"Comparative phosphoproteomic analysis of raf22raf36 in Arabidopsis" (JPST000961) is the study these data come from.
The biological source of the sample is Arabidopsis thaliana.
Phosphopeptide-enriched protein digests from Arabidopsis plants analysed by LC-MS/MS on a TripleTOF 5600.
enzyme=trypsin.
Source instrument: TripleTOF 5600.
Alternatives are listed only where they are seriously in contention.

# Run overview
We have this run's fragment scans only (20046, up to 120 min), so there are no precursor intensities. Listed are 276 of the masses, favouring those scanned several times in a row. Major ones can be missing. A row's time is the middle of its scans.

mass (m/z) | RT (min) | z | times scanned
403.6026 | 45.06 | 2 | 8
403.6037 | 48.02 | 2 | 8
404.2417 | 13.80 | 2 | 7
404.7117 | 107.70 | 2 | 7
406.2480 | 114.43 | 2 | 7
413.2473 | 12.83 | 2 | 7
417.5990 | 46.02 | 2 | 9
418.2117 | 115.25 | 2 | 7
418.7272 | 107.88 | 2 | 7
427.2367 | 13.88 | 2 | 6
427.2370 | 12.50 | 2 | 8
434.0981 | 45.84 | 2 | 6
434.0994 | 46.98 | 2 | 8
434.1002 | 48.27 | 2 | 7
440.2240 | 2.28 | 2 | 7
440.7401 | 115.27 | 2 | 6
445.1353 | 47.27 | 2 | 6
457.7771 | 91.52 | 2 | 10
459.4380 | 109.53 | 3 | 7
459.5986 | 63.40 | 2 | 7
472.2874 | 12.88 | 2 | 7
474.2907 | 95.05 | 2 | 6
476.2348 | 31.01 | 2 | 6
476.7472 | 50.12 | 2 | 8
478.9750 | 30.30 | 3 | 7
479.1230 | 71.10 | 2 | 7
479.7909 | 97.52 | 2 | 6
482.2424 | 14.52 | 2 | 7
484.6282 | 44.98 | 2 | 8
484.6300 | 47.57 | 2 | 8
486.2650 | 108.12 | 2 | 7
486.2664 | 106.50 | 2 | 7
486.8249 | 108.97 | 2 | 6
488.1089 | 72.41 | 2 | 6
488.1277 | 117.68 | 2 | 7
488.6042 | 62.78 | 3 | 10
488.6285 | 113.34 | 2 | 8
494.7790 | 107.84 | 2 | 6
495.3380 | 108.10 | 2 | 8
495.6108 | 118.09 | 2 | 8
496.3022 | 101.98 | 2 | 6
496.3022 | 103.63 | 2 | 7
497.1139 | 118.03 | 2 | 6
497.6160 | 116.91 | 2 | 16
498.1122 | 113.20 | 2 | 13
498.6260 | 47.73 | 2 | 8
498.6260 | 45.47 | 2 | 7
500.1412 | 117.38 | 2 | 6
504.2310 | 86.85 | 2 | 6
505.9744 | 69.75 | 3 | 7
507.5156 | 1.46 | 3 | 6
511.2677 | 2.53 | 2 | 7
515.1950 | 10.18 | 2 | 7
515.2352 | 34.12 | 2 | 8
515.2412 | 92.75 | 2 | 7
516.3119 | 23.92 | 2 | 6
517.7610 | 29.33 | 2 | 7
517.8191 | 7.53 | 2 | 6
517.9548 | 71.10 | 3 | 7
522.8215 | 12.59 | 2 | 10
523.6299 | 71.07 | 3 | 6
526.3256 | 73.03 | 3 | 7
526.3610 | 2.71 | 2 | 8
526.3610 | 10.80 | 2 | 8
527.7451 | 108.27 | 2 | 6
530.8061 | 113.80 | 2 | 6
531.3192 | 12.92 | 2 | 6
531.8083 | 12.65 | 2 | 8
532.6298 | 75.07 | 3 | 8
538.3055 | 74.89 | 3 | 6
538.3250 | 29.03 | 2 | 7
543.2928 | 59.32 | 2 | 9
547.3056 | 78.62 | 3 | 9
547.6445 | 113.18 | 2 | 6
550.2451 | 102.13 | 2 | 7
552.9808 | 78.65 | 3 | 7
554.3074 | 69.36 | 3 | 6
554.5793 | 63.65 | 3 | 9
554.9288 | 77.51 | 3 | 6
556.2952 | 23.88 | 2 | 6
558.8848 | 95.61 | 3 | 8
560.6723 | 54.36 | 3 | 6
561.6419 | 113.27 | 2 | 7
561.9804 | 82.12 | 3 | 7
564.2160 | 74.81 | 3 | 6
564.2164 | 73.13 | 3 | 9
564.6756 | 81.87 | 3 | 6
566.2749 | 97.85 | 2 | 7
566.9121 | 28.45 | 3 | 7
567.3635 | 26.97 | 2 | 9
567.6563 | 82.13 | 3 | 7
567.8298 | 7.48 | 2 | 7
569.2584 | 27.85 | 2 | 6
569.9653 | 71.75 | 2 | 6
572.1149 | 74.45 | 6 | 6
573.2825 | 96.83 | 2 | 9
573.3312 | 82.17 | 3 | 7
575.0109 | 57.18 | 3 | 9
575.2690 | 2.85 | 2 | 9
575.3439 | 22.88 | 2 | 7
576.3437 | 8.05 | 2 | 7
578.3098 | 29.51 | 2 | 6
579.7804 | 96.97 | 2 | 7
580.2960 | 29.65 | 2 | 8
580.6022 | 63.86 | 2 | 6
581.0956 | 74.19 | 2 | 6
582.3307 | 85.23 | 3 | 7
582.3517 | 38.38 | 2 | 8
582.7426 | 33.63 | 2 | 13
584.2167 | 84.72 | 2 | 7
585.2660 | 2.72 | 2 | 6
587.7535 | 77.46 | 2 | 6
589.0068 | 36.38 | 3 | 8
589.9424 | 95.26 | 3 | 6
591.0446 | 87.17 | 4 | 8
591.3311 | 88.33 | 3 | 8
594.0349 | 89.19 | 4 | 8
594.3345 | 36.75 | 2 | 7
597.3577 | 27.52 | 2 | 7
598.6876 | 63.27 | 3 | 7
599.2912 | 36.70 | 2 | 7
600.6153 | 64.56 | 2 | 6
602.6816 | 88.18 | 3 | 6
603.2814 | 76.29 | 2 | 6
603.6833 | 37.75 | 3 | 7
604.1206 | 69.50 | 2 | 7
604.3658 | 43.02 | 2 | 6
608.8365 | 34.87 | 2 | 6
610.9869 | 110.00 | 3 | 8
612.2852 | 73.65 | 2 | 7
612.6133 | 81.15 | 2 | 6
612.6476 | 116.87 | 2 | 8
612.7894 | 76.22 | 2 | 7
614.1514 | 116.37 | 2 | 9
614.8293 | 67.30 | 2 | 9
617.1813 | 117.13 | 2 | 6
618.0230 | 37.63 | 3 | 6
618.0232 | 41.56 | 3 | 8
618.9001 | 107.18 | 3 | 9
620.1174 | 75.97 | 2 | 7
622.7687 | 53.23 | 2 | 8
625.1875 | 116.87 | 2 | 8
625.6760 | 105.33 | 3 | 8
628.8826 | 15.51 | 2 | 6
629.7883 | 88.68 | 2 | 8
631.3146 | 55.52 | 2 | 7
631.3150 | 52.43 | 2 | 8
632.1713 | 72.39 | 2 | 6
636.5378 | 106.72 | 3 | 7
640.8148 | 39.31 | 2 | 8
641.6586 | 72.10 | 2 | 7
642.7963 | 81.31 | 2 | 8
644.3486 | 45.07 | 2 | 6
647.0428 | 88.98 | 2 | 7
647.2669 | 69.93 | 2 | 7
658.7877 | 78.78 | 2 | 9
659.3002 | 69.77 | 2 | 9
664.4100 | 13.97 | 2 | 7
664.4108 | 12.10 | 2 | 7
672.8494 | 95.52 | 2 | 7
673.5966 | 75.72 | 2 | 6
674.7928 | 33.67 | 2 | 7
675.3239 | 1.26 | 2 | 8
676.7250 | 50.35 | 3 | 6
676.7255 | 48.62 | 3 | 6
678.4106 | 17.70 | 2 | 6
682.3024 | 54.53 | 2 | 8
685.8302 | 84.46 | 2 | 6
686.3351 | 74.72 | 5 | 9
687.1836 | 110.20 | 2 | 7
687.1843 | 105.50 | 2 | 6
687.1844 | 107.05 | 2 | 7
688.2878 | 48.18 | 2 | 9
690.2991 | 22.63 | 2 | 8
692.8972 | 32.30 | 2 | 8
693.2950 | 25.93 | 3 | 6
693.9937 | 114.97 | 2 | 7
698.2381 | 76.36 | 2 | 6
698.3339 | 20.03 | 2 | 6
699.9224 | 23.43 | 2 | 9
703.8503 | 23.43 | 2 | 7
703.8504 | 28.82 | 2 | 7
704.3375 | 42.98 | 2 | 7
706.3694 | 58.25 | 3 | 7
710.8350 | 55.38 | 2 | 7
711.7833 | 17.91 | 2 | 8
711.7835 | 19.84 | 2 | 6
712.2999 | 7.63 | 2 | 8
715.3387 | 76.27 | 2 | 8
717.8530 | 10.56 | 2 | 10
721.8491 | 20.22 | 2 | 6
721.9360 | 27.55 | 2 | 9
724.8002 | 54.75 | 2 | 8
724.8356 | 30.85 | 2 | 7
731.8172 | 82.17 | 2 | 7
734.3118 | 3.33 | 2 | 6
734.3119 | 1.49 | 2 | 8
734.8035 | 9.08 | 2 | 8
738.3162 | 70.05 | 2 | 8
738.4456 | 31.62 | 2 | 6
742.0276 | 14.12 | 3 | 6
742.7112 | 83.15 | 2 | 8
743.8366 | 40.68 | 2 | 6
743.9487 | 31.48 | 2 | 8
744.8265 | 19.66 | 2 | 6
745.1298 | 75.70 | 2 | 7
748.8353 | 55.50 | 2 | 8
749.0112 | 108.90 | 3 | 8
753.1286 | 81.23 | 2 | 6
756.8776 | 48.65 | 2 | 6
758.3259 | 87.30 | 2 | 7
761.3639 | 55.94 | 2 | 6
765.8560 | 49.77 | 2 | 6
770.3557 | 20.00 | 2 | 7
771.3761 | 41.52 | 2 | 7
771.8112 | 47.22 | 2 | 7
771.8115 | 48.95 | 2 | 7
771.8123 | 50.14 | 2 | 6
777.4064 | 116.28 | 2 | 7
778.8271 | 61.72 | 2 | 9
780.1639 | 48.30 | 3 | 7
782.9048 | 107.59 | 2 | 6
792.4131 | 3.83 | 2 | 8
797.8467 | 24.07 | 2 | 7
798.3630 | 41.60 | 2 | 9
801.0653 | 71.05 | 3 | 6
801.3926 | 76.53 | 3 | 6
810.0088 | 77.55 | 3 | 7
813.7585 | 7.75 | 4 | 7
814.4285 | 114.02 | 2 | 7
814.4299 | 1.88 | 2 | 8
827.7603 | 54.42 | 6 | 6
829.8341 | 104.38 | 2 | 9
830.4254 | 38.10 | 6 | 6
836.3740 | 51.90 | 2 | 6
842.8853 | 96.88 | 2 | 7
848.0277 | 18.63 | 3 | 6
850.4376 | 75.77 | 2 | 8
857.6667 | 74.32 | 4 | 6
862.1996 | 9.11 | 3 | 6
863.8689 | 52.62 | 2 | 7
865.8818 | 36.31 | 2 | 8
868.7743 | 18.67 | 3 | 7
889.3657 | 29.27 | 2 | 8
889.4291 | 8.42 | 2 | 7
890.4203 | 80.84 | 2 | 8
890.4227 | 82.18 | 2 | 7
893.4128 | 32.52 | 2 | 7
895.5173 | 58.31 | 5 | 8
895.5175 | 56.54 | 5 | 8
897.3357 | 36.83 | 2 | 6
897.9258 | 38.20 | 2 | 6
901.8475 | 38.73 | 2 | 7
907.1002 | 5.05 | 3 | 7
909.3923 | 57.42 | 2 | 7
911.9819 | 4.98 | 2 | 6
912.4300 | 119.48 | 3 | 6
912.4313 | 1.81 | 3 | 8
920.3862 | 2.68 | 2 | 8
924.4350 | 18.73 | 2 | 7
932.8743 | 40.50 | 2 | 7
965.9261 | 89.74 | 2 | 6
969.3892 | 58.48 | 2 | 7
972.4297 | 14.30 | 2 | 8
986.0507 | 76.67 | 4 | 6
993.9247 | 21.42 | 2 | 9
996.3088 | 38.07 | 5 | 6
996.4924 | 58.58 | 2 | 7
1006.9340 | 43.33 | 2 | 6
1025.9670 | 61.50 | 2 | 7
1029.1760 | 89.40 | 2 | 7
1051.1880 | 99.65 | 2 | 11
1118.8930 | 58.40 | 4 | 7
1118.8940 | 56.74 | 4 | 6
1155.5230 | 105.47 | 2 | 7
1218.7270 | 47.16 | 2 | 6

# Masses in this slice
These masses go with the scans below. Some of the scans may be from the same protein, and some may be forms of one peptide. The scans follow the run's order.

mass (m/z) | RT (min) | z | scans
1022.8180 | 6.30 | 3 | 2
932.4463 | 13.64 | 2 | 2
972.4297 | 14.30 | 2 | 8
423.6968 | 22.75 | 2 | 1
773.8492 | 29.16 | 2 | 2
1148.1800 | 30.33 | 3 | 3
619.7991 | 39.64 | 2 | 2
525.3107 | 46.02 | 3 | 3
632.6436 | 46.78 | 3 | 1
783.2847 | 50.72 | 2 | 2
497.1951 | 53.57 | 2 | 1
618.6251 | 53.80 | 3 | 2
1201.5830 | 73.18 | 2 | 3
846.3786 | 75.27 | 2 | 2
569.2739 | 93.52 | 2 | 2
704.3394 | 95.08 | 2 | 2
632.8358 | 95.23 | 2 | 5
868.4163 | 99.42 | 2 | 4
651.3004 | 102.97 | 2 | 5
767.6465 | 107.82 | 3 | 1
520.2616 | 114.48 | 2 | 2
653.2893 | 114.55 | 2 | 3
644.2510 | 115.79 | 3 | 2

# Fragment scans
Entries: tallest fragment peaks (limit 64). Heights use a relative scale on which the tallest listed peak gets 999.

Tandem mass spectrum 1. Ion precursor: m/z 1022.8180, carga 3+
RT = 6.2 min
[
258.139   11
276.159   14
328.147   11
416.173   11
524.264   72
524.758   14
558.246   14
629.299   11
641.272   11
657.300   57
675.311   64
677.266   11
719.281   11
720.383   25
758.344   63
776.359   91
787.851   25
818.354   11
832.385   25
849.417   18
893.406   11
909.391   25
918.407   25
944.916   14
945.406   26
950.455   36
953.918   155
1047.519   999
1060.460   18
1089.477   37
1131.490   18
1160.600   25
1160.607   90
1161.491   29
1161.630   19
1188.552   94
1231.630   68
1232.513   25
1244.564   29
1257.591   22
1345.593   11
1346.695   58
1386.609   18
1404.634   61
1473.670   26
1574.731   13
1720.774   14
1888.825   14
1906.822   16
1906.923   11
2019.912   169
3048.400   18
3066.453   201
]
Explained peaks: y(2) +EK = 276.159 | y(6) = 720.383 | y(7) +E = 849.417 | y(8) +T = 950.455 | y(9) +P = 1047.519 | y(9)++ = 524.264 | y(10) +L = 1160.607 | y(11) +A = 1231.630 | y(12) +D = 1346.695 | b(6) = 675.311 | b(7) +T = 776.359 | b(10) +PSE = 1089.477 | b(11) +V = 1188.552 | b(13) +SE = 1404.634 | b(16) +STQ = 1720.774 | b(18) +DA = 1906.822 | b(19) +L = 2019.912 | y(7)-NH3 = 832.385 | b(6)-H2O = 657.300 | b(7)-H2O = 758.344 | b(12)-H2O = 1257.591 | b(13)-H2O = 1386.609 | b(14)-H2O = 1473.670 | b(18)-H2O = 1888.825 | internal PTE = 328.147
Putative peptide: LPS(ph)PSLTPSEVSESTQDALPTETETLEK
Posterior probability: 85%
Other candidates: LPSPS(ph)LTPSEVSESTQDALPTETETLEK (5%)

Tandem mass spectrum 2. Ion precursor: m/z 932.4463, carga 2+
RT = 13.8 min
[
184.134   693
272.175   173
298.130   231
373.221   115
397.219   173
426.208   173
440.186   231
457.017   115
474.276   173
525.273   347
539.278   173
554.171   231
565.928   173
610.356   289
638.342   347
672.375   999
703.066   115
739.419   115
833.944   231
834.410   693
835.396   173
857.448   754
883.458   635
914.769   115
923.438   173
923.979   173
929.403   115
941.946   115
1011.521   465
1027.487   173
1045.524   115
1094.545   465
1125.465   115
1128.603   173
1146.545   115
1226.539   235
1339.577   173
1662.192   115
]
Explained peaks: y(2) +PR = 272.175 | y(3) +T = 373.221 | y(4) +T = 474.276 | y(6) +PT = 672.375 | y(10) = 1045.524 | y(11) +T(ph) = 1226.539 | b(4) = 397.219 | b(5) +Q = 525.273 | b(6) +I = 638.342 | y(16)-H3PO4++ = 833.944 | b(11)-H3PO4 = 1094.545 | a(6) = 610.356 | parent-H3PO4++ = 883.458 | parent-H2O++ = 923.438
Putative peptide: VPEAQIT(ph)NSATPTTTPR
Posterior probability: 45%
Other candidates: VPEAQITNSAT(ph)PTTTPR (25%); VPEAQITNS(ph)ATPTTTPR (15%)

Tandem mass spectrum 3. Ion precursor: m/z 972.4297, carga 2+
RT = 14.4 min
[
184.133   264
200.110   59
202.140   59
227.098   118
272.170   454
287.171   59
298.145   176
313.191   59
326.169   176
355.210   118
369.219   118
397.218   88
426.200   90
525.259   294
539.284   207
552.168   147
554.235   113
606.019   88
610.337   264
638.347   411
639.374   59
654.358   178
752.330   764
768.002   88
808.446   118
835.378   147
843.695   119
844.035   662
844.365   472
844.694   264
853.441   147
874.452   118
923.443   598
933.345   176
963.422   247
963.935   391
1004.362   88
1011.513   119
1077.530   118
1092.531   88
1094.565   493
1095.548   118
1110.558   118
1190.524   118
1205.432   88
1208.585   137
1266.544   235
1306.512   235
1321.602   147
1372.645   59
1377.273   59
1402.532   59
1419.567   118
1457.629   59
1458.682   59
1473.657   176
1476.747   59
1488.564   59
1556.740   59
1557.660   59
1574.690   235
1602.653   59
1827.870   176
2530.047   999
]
Explained peaks: y(2) +PR = 272.170 | y(4) +TT(ph) = 554.235 | y(6) +PT = 752.330 | y(7) +T(ph) = 933.345 | y(8) +A = 1004.362 | y(10) +NS = 1205.432 | y(11) +T = 1306.512 | y(12) +I = 1419.567 | b(3) +VPE = 326.169 | b(5) +AQ = 525.259 | b(6) +I = 638.347 | b(8) +TN = 853.441 | b(10) +SA = 1011.513 | y(3)-H3PO4 = 355.210 | y(6)-H3PO4 = 654.358 | y(7)-H3PO4 = 835.378 | y(12)-H3PO4 = 1321.602 | y(12)-NH3 = 1402.532 | b(11)-H3PO4 = 1094.565 | b(14)-H2O = 1473.657 | b(15)-H3PO4 = 1574.690 | parent-H3PO4++ = 923.443 | parent-H2O++ = 963.422 | parent-NH3++ = 963.935 | internal PEAQ = 426.200
Putative peptide: VPEAQITNSAT(ph)PTTT(ph)PR
Posterior probability: 95%

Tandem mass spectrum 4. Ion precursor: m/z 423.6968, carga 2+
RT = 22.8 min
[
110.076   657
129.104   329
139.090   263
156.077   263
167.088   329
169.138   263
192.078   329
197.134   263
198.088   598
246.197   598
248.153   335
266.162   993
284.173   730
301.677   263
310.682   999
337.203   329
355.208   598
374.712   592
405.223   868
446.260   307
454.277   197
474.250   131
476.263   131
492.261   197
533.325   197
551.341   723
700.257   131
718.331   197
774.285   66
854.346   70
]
Explained peaks: y(2) +HK = 284.173 | y(3) +A = 355.208 | y(4) +V = 454.277 | y(5) +P = 551.341 | y(6) +S(ph) = 718.331 | y(1)-H2O = 129.104 | y(2)-H2O = 266.162 | y(6)-H3PO4++ = 310.682 | b(3)-H3PO4 = 198.088 | parent-H3PO4++ = 374.712 | internal PVAH = 405.223
Putative peptide: GAS(ph)PVAHK
Posterior probability: 99%

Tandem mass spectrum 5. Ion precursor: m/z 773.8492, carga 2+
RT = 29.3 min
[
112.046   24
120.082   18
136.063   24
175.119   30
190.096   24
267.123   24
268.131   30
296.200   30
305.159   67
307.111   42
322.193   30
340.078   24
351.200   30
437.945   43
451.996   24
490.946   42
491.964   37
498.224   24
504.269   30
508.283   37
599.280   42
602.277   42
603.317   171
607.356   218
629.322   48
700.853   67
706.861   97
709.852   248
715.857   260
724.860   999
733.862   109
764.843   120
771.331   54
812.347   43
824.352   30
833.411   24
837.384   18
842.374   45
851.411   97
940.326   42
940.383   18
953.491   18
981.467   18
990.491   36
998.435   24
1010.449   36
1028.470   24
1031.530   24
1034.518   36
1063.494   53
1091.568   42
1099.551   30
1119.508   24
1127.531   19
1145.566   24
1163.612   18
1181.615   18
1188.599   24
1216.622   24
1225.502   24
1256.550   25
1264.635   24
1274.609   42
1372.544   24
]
Explained peaks: y(1) +R = 175.119 | y(2) +F = 322.193 | y(4) +SV = 508.283 | y(5) +V = 607.356 | y(7) +ED = 851.411 | y(8)++ +R = 504.269 | y(10)++ +PT = 603.317 | b(8) = 940.326 | b(11) +VSV = 1225.502 | y(2)-NH3 = 305.159 | y(7)-H2O = 833.411 | y(8)-NH3 = 990.491 | y(9)-NH3 = 1091.568 | y(10)-NH3 = 1188.599 | b(8)-H3PO4 = 842.374 | b(10)-H3PO4 = 1028.470 | b(11)-H3PO4 = 1127.531 | b(12)-H3PO4 = 1274.609 | parent-H3PO4++ = 724.860 | parent-H2O++ = 764.843 | internal PTRED = 599.280 | Imm-F = 120.082
Putative peptide: SSS(ph)PTREDVSVFR
Posterior probability: 70%
Other candidates: S(ph)SSPTREDVSVFR (20%); SS(ph)SPTREDVSVFR (10%)

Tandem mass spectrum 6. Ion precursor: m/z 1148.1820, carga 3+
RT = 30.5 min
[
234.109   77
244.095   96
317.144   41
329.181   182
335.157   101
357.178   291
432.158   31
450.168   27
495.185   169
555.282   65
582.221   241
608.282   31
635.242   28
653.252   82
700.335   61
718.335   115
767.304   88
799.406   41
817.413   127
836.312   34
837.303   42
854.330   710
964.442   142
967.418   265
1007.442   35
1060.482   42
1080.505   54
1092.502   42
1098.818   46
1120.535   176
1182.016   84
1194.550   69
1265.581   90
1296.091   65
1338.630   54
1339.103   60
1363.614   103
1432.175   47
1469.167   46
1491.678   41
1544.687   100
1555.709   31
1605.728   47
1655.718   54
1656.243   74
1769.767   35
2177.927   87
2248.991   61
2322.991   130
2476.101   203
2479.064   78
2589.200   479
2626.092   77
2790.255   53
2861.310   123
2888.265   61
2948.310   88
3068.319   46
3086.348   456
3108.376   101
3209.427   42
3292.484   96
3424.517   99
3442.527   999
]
Explained peaks: y(2) +TN = 234.109 | y(3) +T = 335.157 | y(4) +C(cam) = 495.185 | y(5) +S = 582.221 | y(6) +A = 653.252 | y(7) +N = 767.304 | y(8) +S = 854.330 | y(9) +I = 967.418 | y(10) +I = 1080.505 | y(11) +N = 1194.550 | y(12) +A = 1265.581 | y(21) = 2322.991 | y(23) +GV = 2479.064 | y(24) +M(ox) = 2626.092 | y(26) +YV = 2888.265 | y(28) +PT = 3086.348 | b(3) +GAD = 244.095 | b(4) +I = 357.178 | b(6) +PT = 555.282 | b(7) +Y = 718.335 | b(8) +V = 817.413 | b(9) +M(ox) = 964.442 | b(11) +GV = 1120.535 | b(13) +NE = 1363.614 | b(14) +Q = 1491.678 | b(16) +DY = 1769.767 | b(20) = 2177.927 | b(21) +A = 2248.991 | b(22)++ +N = 1182.016 | b(23) +I = 2476.101 | b(24) +I = 2589.200 | b(25)++ +S = 1338.630 | b(26) +N = 2790.255 | b(27) +A = 2861.310 | b(28) +S = 2948.310 | b(29) +C(cam) = 3108.376 | b(30) +T = 3209.427 | b(31)++ +T = 1655.718 | y(3)-H2O = 317.144 | y(6)-H2O = 635.242 | y(8)-H2O = 836.312 | y(8)-NH3 = 837.303 | y(28)-H2O = 3068.319 | b(7)-H2O = 700.335 | b(8)-H2O = 799.406 | b(31)-H2O = 3292.484 | a(4) = 329.181 | parent = 3442.527 | internal SC(cam)TT = 450.168
Putative peptide: GADIPTYVM(ox)GVNEQDYGHDVANIISNASC(cam)TTN
Posterior probability: 99%

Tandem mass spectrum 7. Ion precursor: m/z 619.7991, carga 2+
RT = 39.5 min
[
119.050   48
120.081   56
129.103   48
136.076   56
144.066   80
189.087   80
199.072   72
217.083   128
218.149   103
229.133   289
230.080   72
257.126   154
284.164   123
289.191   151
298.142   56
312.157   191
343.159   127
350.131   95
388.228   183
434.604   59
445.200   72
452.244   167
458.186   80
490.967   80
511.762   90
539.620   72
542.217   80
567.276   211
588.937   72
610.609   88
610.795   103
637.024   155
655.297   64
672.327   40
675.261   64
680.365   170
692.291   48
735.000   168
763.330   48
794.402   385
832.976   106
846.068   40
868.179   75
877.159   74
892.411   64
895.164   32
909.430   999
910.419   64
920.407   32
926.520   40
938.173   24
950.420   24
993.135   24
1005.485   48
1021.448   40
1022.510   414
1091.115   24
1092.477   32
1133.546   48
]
Explained peaks: y(2) +AK = 218.149 | y(3) +A = 289.191 | y(4) +Y = 452.244 | y(5) +D = 567.276 | y(6) +L = 680.365 | y(7) +N = 794.402 | y(8) +D = 909.430 | y(9) +I = 1022.510 | y(9)++ = 511.762 | b(2) +DT = 217.083 | b(4) +ID = 445.200 | b(6) +NL = 672.327 | b(8) +DY = 950.420 | b(9) +A = 1021.448 | b(10) +A = 1092.477 | y(1)-H2O = 129.103 | y(8)-NH3 = 892.411 | y(9)-NH3 = 1005.485 | b(2)-H2O = 199.072 | b(3)-H2O = 312.157 | b(5)-NH3 = 542.217 | b(6)-NH3 = 655.297 | a(2) = 189.087 | parent-H2O++ = 610.795 | internal IDN = 343.159 | internal DNLD = 458.186 | Imm-Y = 136.076
Putative peptide: DTIDNLDYAAK
Posterior probability: 99%

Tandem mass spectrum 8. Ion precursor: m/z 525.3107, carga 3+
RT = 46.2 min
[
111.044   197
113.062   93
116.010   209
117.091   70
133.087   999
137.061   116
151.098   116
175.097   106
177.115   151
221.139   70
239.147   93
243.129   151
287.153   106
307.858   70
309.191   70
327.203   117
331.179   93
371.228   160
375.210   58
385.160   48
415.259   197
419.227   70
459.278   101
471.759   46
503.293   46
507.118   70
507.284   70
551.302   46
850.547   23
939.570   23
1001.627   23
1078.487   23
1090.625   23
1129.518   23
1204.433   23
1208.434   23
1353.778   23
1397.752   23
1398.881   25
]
Explained peaks: -
Putative peptide: none found

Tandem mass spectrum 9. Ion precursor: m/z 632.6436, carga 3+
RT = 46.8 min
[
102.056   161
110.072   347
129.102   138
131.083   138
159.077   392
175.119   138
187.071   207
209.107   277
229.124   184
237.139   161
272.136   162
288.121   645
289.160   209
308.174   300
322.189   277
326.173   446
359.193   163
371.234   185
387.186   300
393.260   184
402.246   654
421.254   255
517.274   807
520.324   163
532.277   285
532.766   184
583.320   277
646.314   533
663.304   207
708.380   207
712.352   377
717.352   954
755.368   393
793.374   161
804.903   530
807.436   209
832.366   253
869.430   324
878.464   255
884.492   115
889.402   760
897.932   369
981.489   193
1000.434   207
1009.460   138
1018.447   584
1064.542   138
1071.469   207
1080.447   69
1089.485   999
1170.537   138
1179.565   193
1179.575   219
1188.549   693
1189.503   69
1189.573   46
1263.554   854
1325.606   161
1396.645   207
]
Explained peaks: y(1) +R = 175.119 | y(2) +N = 289.160 | y(3) +I = 402.246 | y(4) +D = 517.274 | y(5) +E = 646.314 | y(6) +A = 717.352 | y(7) +D = 832.366 | y(8) +G = 889.402 | y(9) +E = 1018.447 | y(10) +A = 1089.485 | y(11) +V = 1188.549 | y(12) +H = 1325.606 | y(12)++ = 663.304 | y(13) +A = 1396.645 | y(14)++ +I = 755.368 | y(15)++ +V = 804.903 | y(16)++ +E = 869.430 | y(17)++ +G = 897.932 | b(2) +TG = 159.077 | b(3) +E = 288.121 | b(4) +V = 387.186 | b(7) +IAH = 708.380 | b(8) +V = 807.436 | b(9) +A = 878.464 | b(11) +EG = 1064.542 | b(11)++ = 532.766 | b(12) +D = 1179.565 | y(2)-NH3 = 272.136 | y(9)-H2O = 1000.434 | y(10)-H2O = 1071.469 | y(11)-H2O = 1170.537 | a(2) = 131.083 | a(4) = 359.193 | internal GE = 187.071 | internal AHV = 308.174 | internal IAH = 322.189 | internal VIAH = 421.254 | Imm-E = 102.056 | Imm-H = 110.072
Putative peptide: TGEVIAHVAEGDAEDINR
Posterior probability: 99%

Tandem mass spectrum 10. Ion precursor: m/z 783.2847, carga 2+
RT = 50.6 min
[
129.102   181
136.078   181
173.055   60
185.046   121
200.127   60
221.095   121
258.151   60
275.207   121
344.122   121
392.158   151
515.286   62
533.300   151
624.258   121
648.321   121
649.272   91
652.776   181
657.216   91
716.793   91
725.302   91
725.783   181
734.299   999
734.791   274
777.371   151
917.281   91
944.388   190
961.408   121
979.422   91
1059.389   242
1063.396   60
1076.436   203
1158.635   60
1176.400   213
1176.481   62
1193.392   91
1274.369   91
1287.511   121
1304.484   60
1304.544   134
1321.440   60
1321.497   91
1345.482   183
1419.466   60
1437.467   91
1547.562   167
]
Explained peaks: y(2) +KK = 275.207 | y(4) +EE = 533.300 | y(5) +D = 648.321 | y(6) +E = 777.371 | y(8) +S(ph)D = 1059.389 | y(11) +GND = 1345.482 | b(2) +YG = 221.095 | b(4) +GN = 392.158 | b(12) = 1419.466 | y(1)-H2O = 129.102 | y(4)-H2O = 515.286 | y(8)-H3PO4 = 961.408 | y(9)-H3PO4 = 1076.436 | y(11)-H3PO4++ = 624.258 | y(12)-H3PO4 = 1304.544 | y(12)-H3PO4++ = 652.776 | b(11)-H3PO4 = 1193.392 | b(12)-H3PO4 = 1321.497 | parent-H3PO4++ = 734.299 | internal GGND = 344.122 | Imm-Y = 136.078
Putative peptide: YGGNDS(ph)DEDEEKK
Posterior probability: 99%

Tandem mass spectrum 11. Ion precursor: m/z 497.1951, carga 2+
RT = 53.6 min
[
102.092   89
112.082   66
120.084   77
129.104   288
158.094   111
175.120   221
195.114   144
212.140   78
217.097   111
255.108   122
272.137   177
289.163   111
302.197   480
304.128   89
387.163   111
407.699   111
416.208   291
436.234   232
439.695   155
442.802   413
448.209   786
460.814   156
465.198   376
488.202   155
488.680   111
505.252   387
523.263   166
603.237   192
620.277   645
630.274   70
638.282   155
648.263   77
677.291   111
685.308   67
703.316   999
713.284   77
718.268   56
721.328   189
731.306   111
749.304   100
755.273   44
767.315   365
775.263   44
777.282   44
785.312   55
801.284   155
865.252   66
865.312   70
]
Explained peaks: y(1) +R = 175.120 | y(2) +N = 289.163 | y(3) +F = 436.234 | y(4) +S(ph) = 603.237 | y(5) +D = 718.268 | y(6) +M(ox) = 865.312 | y(1)-NH3 = 158.094 | y(2)-NH3 = 272.137 | y(4)-H3PO4 = 505.252 | y(5)-H3PO4 = 620.277 | y(6)-H3PO4 = 767.315 | b(2)-CH4SO = 212.140 | b(5)-H3PO4++ = 304.128 | b(6)-H2O = 801.284 | parent-H3PO4++ = 448.209 | parent-CH4SO++ = 465.198 | parent-H2O++ = 488.202 | parent-NH3++ = 488.680 | Imm-F = 120.084
Putative peptide: KM(ox)DS(ph)FNR
Posterior probability: 99%

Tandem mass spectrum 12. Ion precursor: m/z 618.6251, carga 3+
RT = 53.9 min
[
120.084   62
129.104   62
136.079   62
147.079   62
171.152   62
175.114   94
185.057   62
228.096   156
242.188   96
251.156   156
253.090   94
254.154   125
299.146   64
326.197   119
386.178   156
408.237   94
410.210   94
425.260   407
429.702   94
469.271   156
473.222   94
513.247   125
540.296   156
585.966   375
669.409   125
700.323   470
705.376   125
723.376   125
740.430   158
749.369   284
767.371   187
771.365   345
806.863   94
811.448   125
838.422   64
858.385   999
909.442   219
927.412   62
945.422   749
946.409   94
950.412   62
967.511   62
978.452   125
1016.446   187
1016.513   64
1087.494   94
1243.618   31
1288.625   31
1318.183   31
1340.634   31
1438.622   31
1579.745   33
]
Explained peaks: y(3) +HIR = 425.260 | y(4) +D = 540.296 | y(5) +C(cam) = 700.323 | y(6) +A = 771.365 | y(6)++ = 386.178 | y(7) +S = 858.385 | y(7)++ = 429.702 | y(8) +S = 945.422 | y(8)++ = 473.222 | y(9) +A = 1016.446 | y(10) +A = 1087.494 | b(2) +KL = 242.188 | b(7) = 767.371 | b(8) +A = 838.422 | b(9) +A = 909.442 | y(3)-NH3 = 408.237 | y(8)-H2O = 927.412 | y(13)-H2O = 1340.634 | b(5)-H3PO4 = 469.271 | b(7)-H2O = 749.369 | b(8)-H3PO4 = 740.430 | b(10)-H2O = 978.452 | parent-H3PO4+++ = 585.966
Putative peptide: KLSS(ph)ALSAASSAC(cam)DHIR
Posterior probability: 50%
Other candidates: KLS(ph)SALSAASSAC(cam)DHIR (40%); KLSSALS(ph)AASSAC(cam)DHIR (5%)

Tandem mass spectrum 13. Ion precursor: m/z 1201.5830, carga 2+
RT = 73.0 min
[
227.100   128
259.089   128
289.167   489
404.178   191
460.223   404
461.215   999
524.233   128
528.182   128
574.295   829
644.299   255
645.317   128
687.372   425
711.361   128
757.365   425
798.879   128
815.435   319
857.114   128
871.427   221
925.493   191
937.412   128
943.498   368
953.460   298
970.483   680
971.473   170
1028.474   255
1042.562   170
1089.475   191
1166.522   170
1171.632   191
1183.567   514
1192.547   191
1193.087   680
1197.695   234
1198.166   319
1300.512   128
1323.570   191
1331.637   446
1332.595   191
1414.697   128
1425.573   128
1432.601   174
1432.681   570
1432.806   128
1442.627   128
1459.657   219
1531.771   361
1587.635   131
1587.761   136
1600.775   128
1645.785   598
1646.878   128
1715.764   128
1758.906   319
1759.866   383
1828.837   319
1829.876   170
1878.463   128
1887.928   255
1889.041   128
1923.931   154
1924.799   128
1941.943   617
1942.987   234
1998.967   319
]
Explained peaks: y(12) = 1432.681 | y(13) +V = 1531.771 | b(6) = 757.365 | b(7) +N = 871.427 | b(8) +V = 970.483 | b(14) = 1645.785 | b(15) +L = 1758.906 | y(12)-H2O = 1414.697 | b(8)-NH3 = 953.460 | parent-NH3++ = 1193.087
Putative peptide: (ac)-ALVHYMNVSRSTFPLSRSS(ph)K
Posterior probability: 40%
Other candidates: (ac)-ALVHYMNVSRSTFPLSRS(ph)SK (20%); (ac)-ALVHYMNVS(ph)RSTFPLSRSSK (10%); (ac)-ALVHYMNVSRSTFPLS(ph)RSSK (5%)

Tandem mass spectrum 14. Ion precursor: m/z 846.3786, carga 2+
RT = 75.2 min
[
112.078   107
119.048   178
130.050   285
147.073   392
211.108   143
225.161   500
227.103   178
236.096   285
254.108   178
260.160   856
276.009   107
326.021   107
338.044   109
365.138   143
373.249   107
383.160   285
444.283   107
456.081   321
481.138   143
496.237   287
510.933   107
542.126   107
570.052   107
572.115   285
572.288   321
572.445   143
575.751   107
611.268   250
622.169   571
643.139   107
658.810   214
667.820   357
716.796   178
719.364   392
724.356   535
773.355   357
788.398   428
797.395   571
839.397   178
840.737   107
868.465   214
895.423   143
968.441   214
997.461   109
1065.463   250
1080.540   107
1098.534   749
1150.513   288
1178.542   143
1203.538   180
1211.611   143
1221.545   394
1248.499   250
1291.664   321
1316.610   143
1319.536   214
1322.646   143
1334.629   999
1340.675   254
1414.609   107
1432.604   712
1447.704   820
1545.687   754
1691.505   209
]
Explained peaks: y(2) +LQ = 260.160 | y(3) +L = 373.249 | y(4) +A = 444.283 | y(8) = 868.465 | y(10) +TE = 1098.534 | y(11) +L = 1211.611 | y(12) +E = 1340.675 | y(13)++ +P = 719.364 | b(4) = 481.138 | b(11) = 1248.499 | b(12) +A = 1319.536 | b(13) +L = 1432.604 | b(13)++ = 716.796 | b(14) +L = 1545.687 | b(14)++ = 773.355 | y(1)-NH3 = 130.050 | y(10)-H2O = 1080.540 | y(12)-H2O = 1322.646 | b(4)-H3PO4 = 383.160 | b(5)-H3PO4 = 496.237 | b(11)-H3PO4 = 1150.513 | b(11)-H3PO4++ = 575.751 | b(12)-H3PO4 = 1221.545 | b(12)-H3PO4++ = 611.268 | b(13)-H3PO4 = 1334.629 | b(13)-H2O = 1414.609 | b(13)-H3PO4++ = 667.820 | b(14)-H3PO4 = 1447.704 | b(14)-H3PO4++ = 724.356 | parent-H3PO4++ = 797.395 | internal PE = 227.103
Putative peptide: SS(ph)PELTETHGEALLQ
Posterior probability: 75%
Other candidates: S(ph)SPELTETHGEALLQ (25%)

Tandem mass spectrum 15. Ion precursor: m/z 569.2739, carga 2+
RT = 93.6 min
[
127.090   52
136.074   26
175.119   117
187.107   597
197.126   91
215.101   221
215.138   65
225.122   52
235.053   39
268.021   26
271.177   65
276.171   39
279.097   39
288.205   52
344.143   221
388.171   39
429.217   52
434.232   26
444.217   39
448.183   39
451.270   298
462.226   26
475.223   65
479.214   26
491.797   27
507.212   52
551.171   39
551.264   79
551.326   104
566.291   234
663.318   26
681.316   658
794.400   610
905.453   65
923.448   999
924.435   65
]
Explained peaks: y(1) +R = 175.119 | y(2) +L = 288.205 | y(3) +Y = 451.270 | y(4) +D = 566.291 | y(5) +D = 681.316 | y(6) +I = 794.400 | y(7) +E = 923.448 | y(7)++ = 462.226 | b(2) +DV = 215.101 | b(3) +E = 344.143 | y(2)-NH3 = 271.177 | y(3)-NH3 = 434.232 | y(5)-H2O = 663.318 | y(7)-H2O = 905.453 | a(2) = 187.107 | internal DY = 279.097 | Imm-Y = 136.074
Putative peptide: DVEIDDYLR
Posterior probability: 99%

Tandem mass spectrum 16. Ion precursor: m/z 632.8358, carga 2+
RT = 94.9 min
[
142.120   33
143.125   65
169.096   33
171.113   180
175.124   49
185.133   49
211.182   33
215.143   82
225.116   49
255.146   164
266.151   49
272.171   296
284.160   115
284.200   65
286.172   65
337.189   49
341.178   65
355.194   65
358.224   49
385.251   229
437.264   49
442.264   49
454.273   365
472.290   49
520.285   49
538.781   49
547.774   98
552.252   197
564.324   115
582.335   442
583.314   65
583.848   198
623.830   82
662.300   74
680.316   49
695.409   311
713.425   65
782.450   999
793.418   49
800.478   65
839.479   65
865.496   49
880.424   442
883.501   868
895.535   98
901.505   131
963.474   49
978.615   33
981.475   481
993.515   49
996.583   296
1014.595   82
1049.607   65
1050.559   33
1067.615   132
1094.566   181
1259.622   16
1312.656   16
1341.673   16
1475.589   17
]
Explained peaks: y(2) +PR = 272.171 | y(4) +S(ph)L = 552.252 | y(5) +Q = 680.316 | y(8) +TSL = 981.475 | y(9) +L = 1094.566 | y(9)++ = 547.774 | y(10)++ +A = 583.314 | b(2) +VA = 171.113 | b(3) +L = 284.200 | b(4) +T = 385.251 | b(7) +SLQ = 713.425 | b(8) +S(ph) = 880.424 | b(9) +L = 993.515 | y(2)-NH3 = 255.146 | y(5)-H3PO4 = 582.335 | y(5)-H2O = 662.300 | y(8)-H3PO4 = 883.501 | y(8)-H2O = 963.474 | y(8)-H3PO4++ = 442.264 | y(9)-H3PO4 = 996.583 | y(9)-H2O++ = 538.781 | y(10)-H3PO4 = 1067.615 | b(5)-H2O = 454.273 | b(7)-H2O = 695.409 | b(8)-H3PO4 = 782.450 | b(9)-H3PO4 = 895.535 | parent-H3PO4++ = 583.848 | parent-H2O++ = 623.830
Putative peptide: VALTSLQS(ph)LPR
Posterior probability: 99%

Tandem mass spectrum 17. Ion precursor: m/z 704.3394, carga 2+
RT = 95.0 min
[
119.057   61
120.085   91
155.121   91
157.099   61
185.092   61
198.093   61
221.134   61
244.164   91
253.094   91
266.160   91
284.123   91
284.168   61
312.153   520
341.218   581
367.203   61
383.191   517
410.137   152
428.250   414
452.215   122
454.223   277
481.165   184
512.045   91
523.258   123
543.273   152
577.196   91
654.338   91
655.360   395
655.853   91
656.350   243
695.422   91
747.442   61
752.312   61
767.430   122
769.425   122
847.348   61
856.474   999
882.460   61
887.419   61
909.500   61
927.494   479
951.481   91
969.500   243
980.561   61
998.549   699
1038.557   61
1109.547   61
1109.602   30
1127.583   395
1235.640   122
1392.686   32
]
Explained peaks: y(2) +PK = 244.164 | y(3) +P = 341.218 | y(4) +S = 428.250 | y(5) +D = 543.273 | y(6) +L = 656.350 | y(8) +SL = 856.474 | y(9) +A = 927.494 | y(10) +A = 998.549 | y(11) +E = 1127.583 | b(3) +S(ph)IE = 410.137 | b(4) +A = 481.165 | b(7) +ASL = 752.312 | y(9)-H2O = 909.500 | y(11)-H2O = 1109.602 | b(3)-H3PO4 = 312.153 | b(4)-H3PO4 = 383.191 | b(5)-H3PO4 = 454.223 | b(7)-H3PO4 = 654.338 | b(8)-H3PO4 = 767.430 | b(9)-H3PO4 = 882.460 | b(10)-H3PO4 = 969.500 | a(2) = 253.094 | parent-H3PO4++ = 655.360 | internal SP = 185.092
Putative peptide: S(ph)IEAASLLDSPPK
Posterior probability: 99%

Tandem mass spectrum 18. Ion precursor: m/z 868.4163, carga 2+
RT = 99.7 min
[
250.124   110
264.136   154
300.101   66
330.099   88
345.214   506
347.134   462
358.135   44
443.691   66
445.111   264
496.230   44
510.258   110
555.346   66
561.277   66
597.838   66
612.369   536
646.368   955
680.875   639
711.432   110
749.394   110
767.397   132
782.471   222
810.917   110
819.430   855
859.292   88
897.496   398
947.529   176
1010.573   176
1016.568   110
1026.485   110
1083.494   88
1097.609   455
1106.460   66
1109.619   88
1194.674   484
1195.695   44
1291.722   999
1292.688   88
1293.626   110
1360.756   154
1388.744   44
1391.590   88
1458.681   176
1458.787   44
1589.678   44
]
Explained peaks: y(3) +PTK = 345.214 | y(5) +PI = 555.346 | y(6) +G = 612.369 | y(7) +V = 711.432 | y(8) +A = 782.471 | y(9) +D = 897.496 | y(10) +I = 1010.573 | y(11) +S = 1097.609 | y(12) +P = 1194.674 | y(12)++ = 597.838 | y(13) +P = 1291.722 | y(13)++ = 646.368 | b(3) +NYS(ph) = 445.111 | y(14)-H3PO4 = 1360.756 | y(14)-H3PO4++ = 680.875 | b(3)-H3PO4 = 347.134 | b(10)-H3PO4 = 1026.485 | b(10)-H2O = 1106.460 | b(11)-H3PO4 = 1083.494 | b(13)-H3PO4 = 1293.626 | parent-H3PO4++ = 819.430
Putative peptide: NYS(ph)PPSIDAVGPIPTK
Posterior probability: 99%

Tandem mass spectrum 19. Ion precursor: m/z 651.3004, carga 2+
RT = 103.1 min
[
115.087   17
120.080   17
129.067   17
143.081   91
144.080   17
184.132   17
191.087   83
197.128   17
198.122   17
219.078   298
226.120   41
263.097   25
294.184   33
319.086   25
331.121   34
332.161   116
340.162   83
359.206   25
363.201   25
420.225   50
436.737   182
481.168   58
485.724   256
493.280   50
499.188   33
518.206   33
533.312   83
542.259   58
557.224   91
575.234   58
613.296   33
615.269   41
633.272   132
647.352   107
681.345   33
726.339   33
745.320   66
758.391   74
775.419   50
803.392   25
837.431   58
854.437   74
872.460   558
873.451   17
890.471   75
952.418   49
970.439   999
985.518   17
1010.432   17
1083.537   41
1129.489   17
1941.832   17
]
Explained peaks: y(2) +FK = 294.184 | y(4) +GS(ph) = 518.206 | y(6) +NL = 745.320 | y(8) +PQ = 970.439 | y(8)++ = 485.724 | y(9) +I = 1083.537 | y(9)++ = 542.259 | b(2) +SM = 219.078 | b(3) +I = 332.161 | y(3)-H3PO4 = 363.201 | y(4)-H3PO4 = 420.225 | y(5)-H3PO4 = 533.312 | y(6)-H3PO4 = 647.352 | y(7)-H3PO4 = 775.419 | y(8)-H3PO4 = 872.460 | y(8)-H2O = 952.418 | y(8)-H3PO4++ = 436.737 | y(9)-H3PO4++ = 493.280 | a(2) = 191.087 | internal PQ-CO = 198.122 | internal PQ = 226.120 | internal PQN = 340.162 | Imm-F = 120.080
Putative peptide: SMIPQNLGS(ph)FK
Posterior probability: 99%

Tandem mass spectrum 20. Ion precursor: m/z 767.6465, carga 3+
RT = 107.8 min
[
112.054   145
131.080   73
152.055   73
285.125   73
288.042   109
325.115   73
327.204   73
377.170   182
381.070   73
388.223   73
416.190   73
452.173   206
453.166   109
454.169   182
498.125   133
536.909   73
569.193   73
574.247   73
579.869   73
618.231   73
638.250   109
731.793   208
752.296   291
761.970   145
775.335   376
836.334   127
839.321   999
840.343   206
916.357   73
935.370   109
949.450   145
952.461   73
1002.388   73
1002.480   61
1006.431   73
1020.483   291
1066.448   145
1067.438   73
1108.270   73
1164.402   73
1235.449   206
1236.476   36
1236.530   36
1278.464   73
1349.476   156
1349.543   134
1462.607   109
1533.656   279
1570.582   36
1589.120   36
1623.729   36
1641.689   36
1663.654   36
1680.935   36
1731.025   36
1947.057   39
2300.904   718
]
Explained peaks: y(3) +SDR = 377.170 | y(5) +NM(ox) = 638.250 | y(6) +N = 752.296 | y(7) +S = 839.321 | y(9) +NI = 1066.448 | b(11) = 1164.402 | b(12) +A = 1235.449 | b(12)++ = 618.231 | b(13) +N = 1349.476 | b(14) +I = 1462.607 | b(14)++ = 731.793 | b(16) +SN = 1663.654 | y(8)-NH3 = 935.370 | a(2) = 131.080 | parent-NH3+++ = 761.970 | parent = 2300.904
Putative peptide: ASSGIEAHS(ph)DEANISNNM(ox)SDR
Posterior probability: 45%
Other candidates: AS(ph)SGIEAHSDEANISNNM(ox)SDR (20%); ASS(ph)GIEAHSDEANISNNM(ox)SDR (20%)

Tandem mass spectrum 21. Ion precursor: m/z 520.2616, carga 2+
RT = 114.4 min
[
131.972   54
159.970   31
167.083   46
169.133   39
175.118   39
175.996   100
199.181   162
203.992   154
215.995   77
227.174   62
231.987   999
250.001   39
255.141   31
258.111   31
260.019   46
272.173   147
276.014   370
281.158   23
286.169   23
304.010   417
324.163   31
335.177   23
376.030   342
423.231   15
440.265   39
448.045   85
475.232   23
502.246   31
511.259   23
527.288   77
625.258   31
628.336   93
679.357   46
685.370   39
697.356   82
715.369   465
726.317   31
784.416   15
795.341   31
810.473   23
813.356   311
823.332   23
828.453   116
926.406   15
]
Explained peaks: y(1) +R = 175.118 | y(2) +P = 272.173 | y(6) = 726.317 | y(7) +S = 813.356 | b(2) +II = 227.174 | y(2)-NH3 = 255.141 | y(4)-H3PO4 = 440.265 | y(5)-H3PO4 = 527.288 | y(6)-H3PO4 = 628.336 | y(7)-H3PO4 = 715.369 | y(7)-H2O = 795.341 | y(8)-H3PO4 = 828.453 | a(2) = 199.181 | parent-H2O++ = 511.259
Putative peptide: IISTSVS(ph)PR
Posterior probability: 85%
Other candidates: IISTS(ph)VSPR (15%)

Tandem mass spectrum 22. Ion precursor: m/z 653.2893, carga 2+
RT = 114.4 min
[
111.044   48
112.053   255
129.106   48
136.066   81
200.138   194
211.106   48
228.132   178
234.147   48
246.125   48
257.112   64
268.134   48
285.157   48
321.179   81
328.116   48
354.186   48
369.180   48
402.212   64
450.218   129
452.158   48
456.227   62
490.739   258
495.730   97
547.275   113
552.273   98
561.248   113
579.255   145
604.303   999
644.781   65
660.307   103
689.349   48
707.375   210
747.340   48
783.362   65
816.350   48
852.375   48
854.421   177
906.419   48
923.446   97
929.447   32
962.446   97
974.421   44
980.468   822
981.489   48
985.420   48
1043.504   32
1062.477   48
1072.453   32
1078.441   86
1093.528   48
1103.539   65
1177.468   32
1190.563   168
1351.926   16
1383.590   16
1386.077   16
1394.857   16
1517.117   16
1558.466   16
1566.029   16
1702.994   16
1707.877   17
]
Explained peaks: y(2) +SK = 234.147 | y(3) +S = 321.179 | y(4) +E = 450.218 | y(5) +E = 579.255 | y(6)++ +K = 354.186 | y(7) +F = 854.421 | y(9) +GS(ph) = 1078.441 | b(2) +NL = 228.132 | b(3) +G = 285.157 | b(4) +S(ph) = 452.158 | b(8) = 985.420 | b(9) +S = 1072.453 | y(5)-H2O = 561.248 | y(6)-H2O = 689.349 | y(8)-H3PO4 = 923.446 | y(9)-H3PO4 = 980.468 | y(9)-H3PO4++ = 490.739 | y(10)-H3PO4++ = 547.275 | b(2)-NH3 = 211.106 | b(3)-NH3 = 268.134 | a(2) = 200.138 | parent-H3PO4++ = 604.303 | parent-NH3++ = 644.781
Putative peptide: NLGS(ph)FKEESSK
Posterior probability: 99%

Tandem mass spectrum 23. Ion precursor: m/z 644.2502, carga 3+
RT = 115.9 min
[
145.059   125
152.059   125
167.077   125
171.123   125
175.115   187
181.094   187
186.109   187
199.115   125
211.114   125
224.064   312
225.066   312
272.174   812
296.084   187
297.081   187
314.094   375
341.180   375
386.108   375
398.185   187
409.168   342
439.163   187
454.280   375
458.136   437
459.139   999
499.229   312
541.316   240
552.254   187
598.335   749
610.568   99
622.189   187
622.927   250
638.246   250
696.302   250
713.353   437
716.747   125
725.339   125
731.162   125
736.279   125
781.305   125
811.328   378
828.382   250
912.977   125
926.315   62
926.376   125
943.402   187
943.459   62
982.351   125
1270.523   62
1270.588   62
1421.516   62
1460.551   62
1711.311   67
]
Explained peaks: y(2) +PR = 272.174 | y(3) +S(ph) = 439.163 | y(4) +L = 552.254 | y(6) +GS = 696.302 | y(7) +D = 811.328 | y(8) +D = 926.376 | y(12)++ = 716.747 | y(15)+++ +PYH = 610.568 | b(4) = 499.229 | y(4)-H3PO4 = 454.280 | y(5)-H3PO4 = 541.316 | y(6)-H3PO4 = 598.335 | y(7)-H3PO4 = 713.353 | y(8)-H3PO4 = 828.382 | y(9)-H3PO4 = 943.402 | b(2)-H2O = 181.094 | b(14)-H3PO4++ = 781.305 | parent-H2O+++ = 638.246 | internal GS = 145.059
Putative peptide: TPYHPM(ox)M(ox)DDDGSLS(ph)PR
Posterior probability: 99%

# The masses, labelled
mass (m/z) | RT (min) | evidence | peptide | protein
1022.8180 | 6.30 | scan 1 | LPS(ph)PSLTPSEVSESTQDALPTETETLEK (site uncertain) | PATL3
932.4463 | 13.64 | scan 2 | VPEAQIT(ph)NSATPTTTPR (site uncertain) | SAP domain-containing protein (A0A178V0X9)
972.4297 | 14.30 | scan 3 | VPEAQITNSAT(ph)PTTT(ph)PR | SAP domain-containing protein (A0A178V0X9)
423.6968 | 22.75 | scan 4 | GAS(ph)PVAHK | RS41
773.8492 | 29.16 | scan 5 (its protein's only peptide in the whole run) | SSS(ph)PTREDVSVFR (site uncertain) | RRM domain-containing protein (A0A5S9YBN2) (rests on one peptide)
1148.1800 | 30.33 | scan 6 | GADIPTYVM(ox)GVNEQDYGHDVANIISNASC(cam)TTN | GAPB
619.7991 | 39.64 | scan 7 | DTIDNLDYAAK | PSBQ1
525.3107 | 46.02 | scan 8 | unassigned | -
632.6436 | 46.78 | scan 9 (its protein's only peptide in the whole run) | TGEVIAHVAEGDAEDINR | ALDH2B4 (rests on one peptide)
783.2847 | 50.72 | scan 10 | YGGNDS(ph)DEDEEKK | At5g39570
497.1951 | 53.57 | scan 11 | KM(ox)DS(ph)FNR | CAMTA3
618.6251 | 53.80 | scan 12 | KLSS(ph)ALSAASSAC(cam)DHIR (site uncertain) | MDH1 (or a close relative)
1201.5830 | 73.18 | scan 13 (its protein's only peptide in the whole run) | (ac)-ALVHYMNVSRSTFPLSRSS(ph)K (only a guess) | NDF5, if the peptide is right (rests on one peptide)
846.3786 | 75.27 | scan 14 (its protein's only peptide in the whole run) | SS(ph)PELTETHGEALLQ (site uncertain) | F15G16.80 (rests on one peptide)
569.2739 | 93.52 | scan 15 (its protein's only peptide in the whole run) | DVEIDDYLR | At5g58330 (rests on one peptide)
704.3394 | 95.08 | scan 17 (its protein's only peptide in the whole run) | S(ph)IEAASLLDSPPK | At1g67910 (Q9C9V7) (rests on one peptide)
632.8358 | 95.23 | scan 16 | VALTSLQS(ph)LPR | SEC5A
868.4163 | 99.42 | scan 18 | NYS(ph)PPSIDAVGPIPTK | ISTL1
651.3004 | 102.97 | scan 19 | SMIPQNLGS(ph)FK | PATL3
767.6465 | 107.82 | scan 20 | ASSGIEAHS(ph)DEANISNNM(ox)SDR (site uncertain) | TOC159
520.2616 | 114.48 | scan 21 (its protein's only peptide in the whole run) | IISTSVS(ph)PR (site uncertain) | hypothetical protein (A0A178W1A5) (rests on one peptide)
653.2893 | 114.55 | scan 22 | NLGS(ph)FKEESSK | PATL3
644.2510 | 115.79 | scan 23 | TPYHPM(ox)M(ox)DDDGSLS(ph)PR | I-2

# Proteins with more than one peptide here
- Scans 1, 19 and 22: 3 peptides of Patellin-3 (PATL3, Q56Z59). These scans cover residues 16-43 and 100-115 of its 490 residues.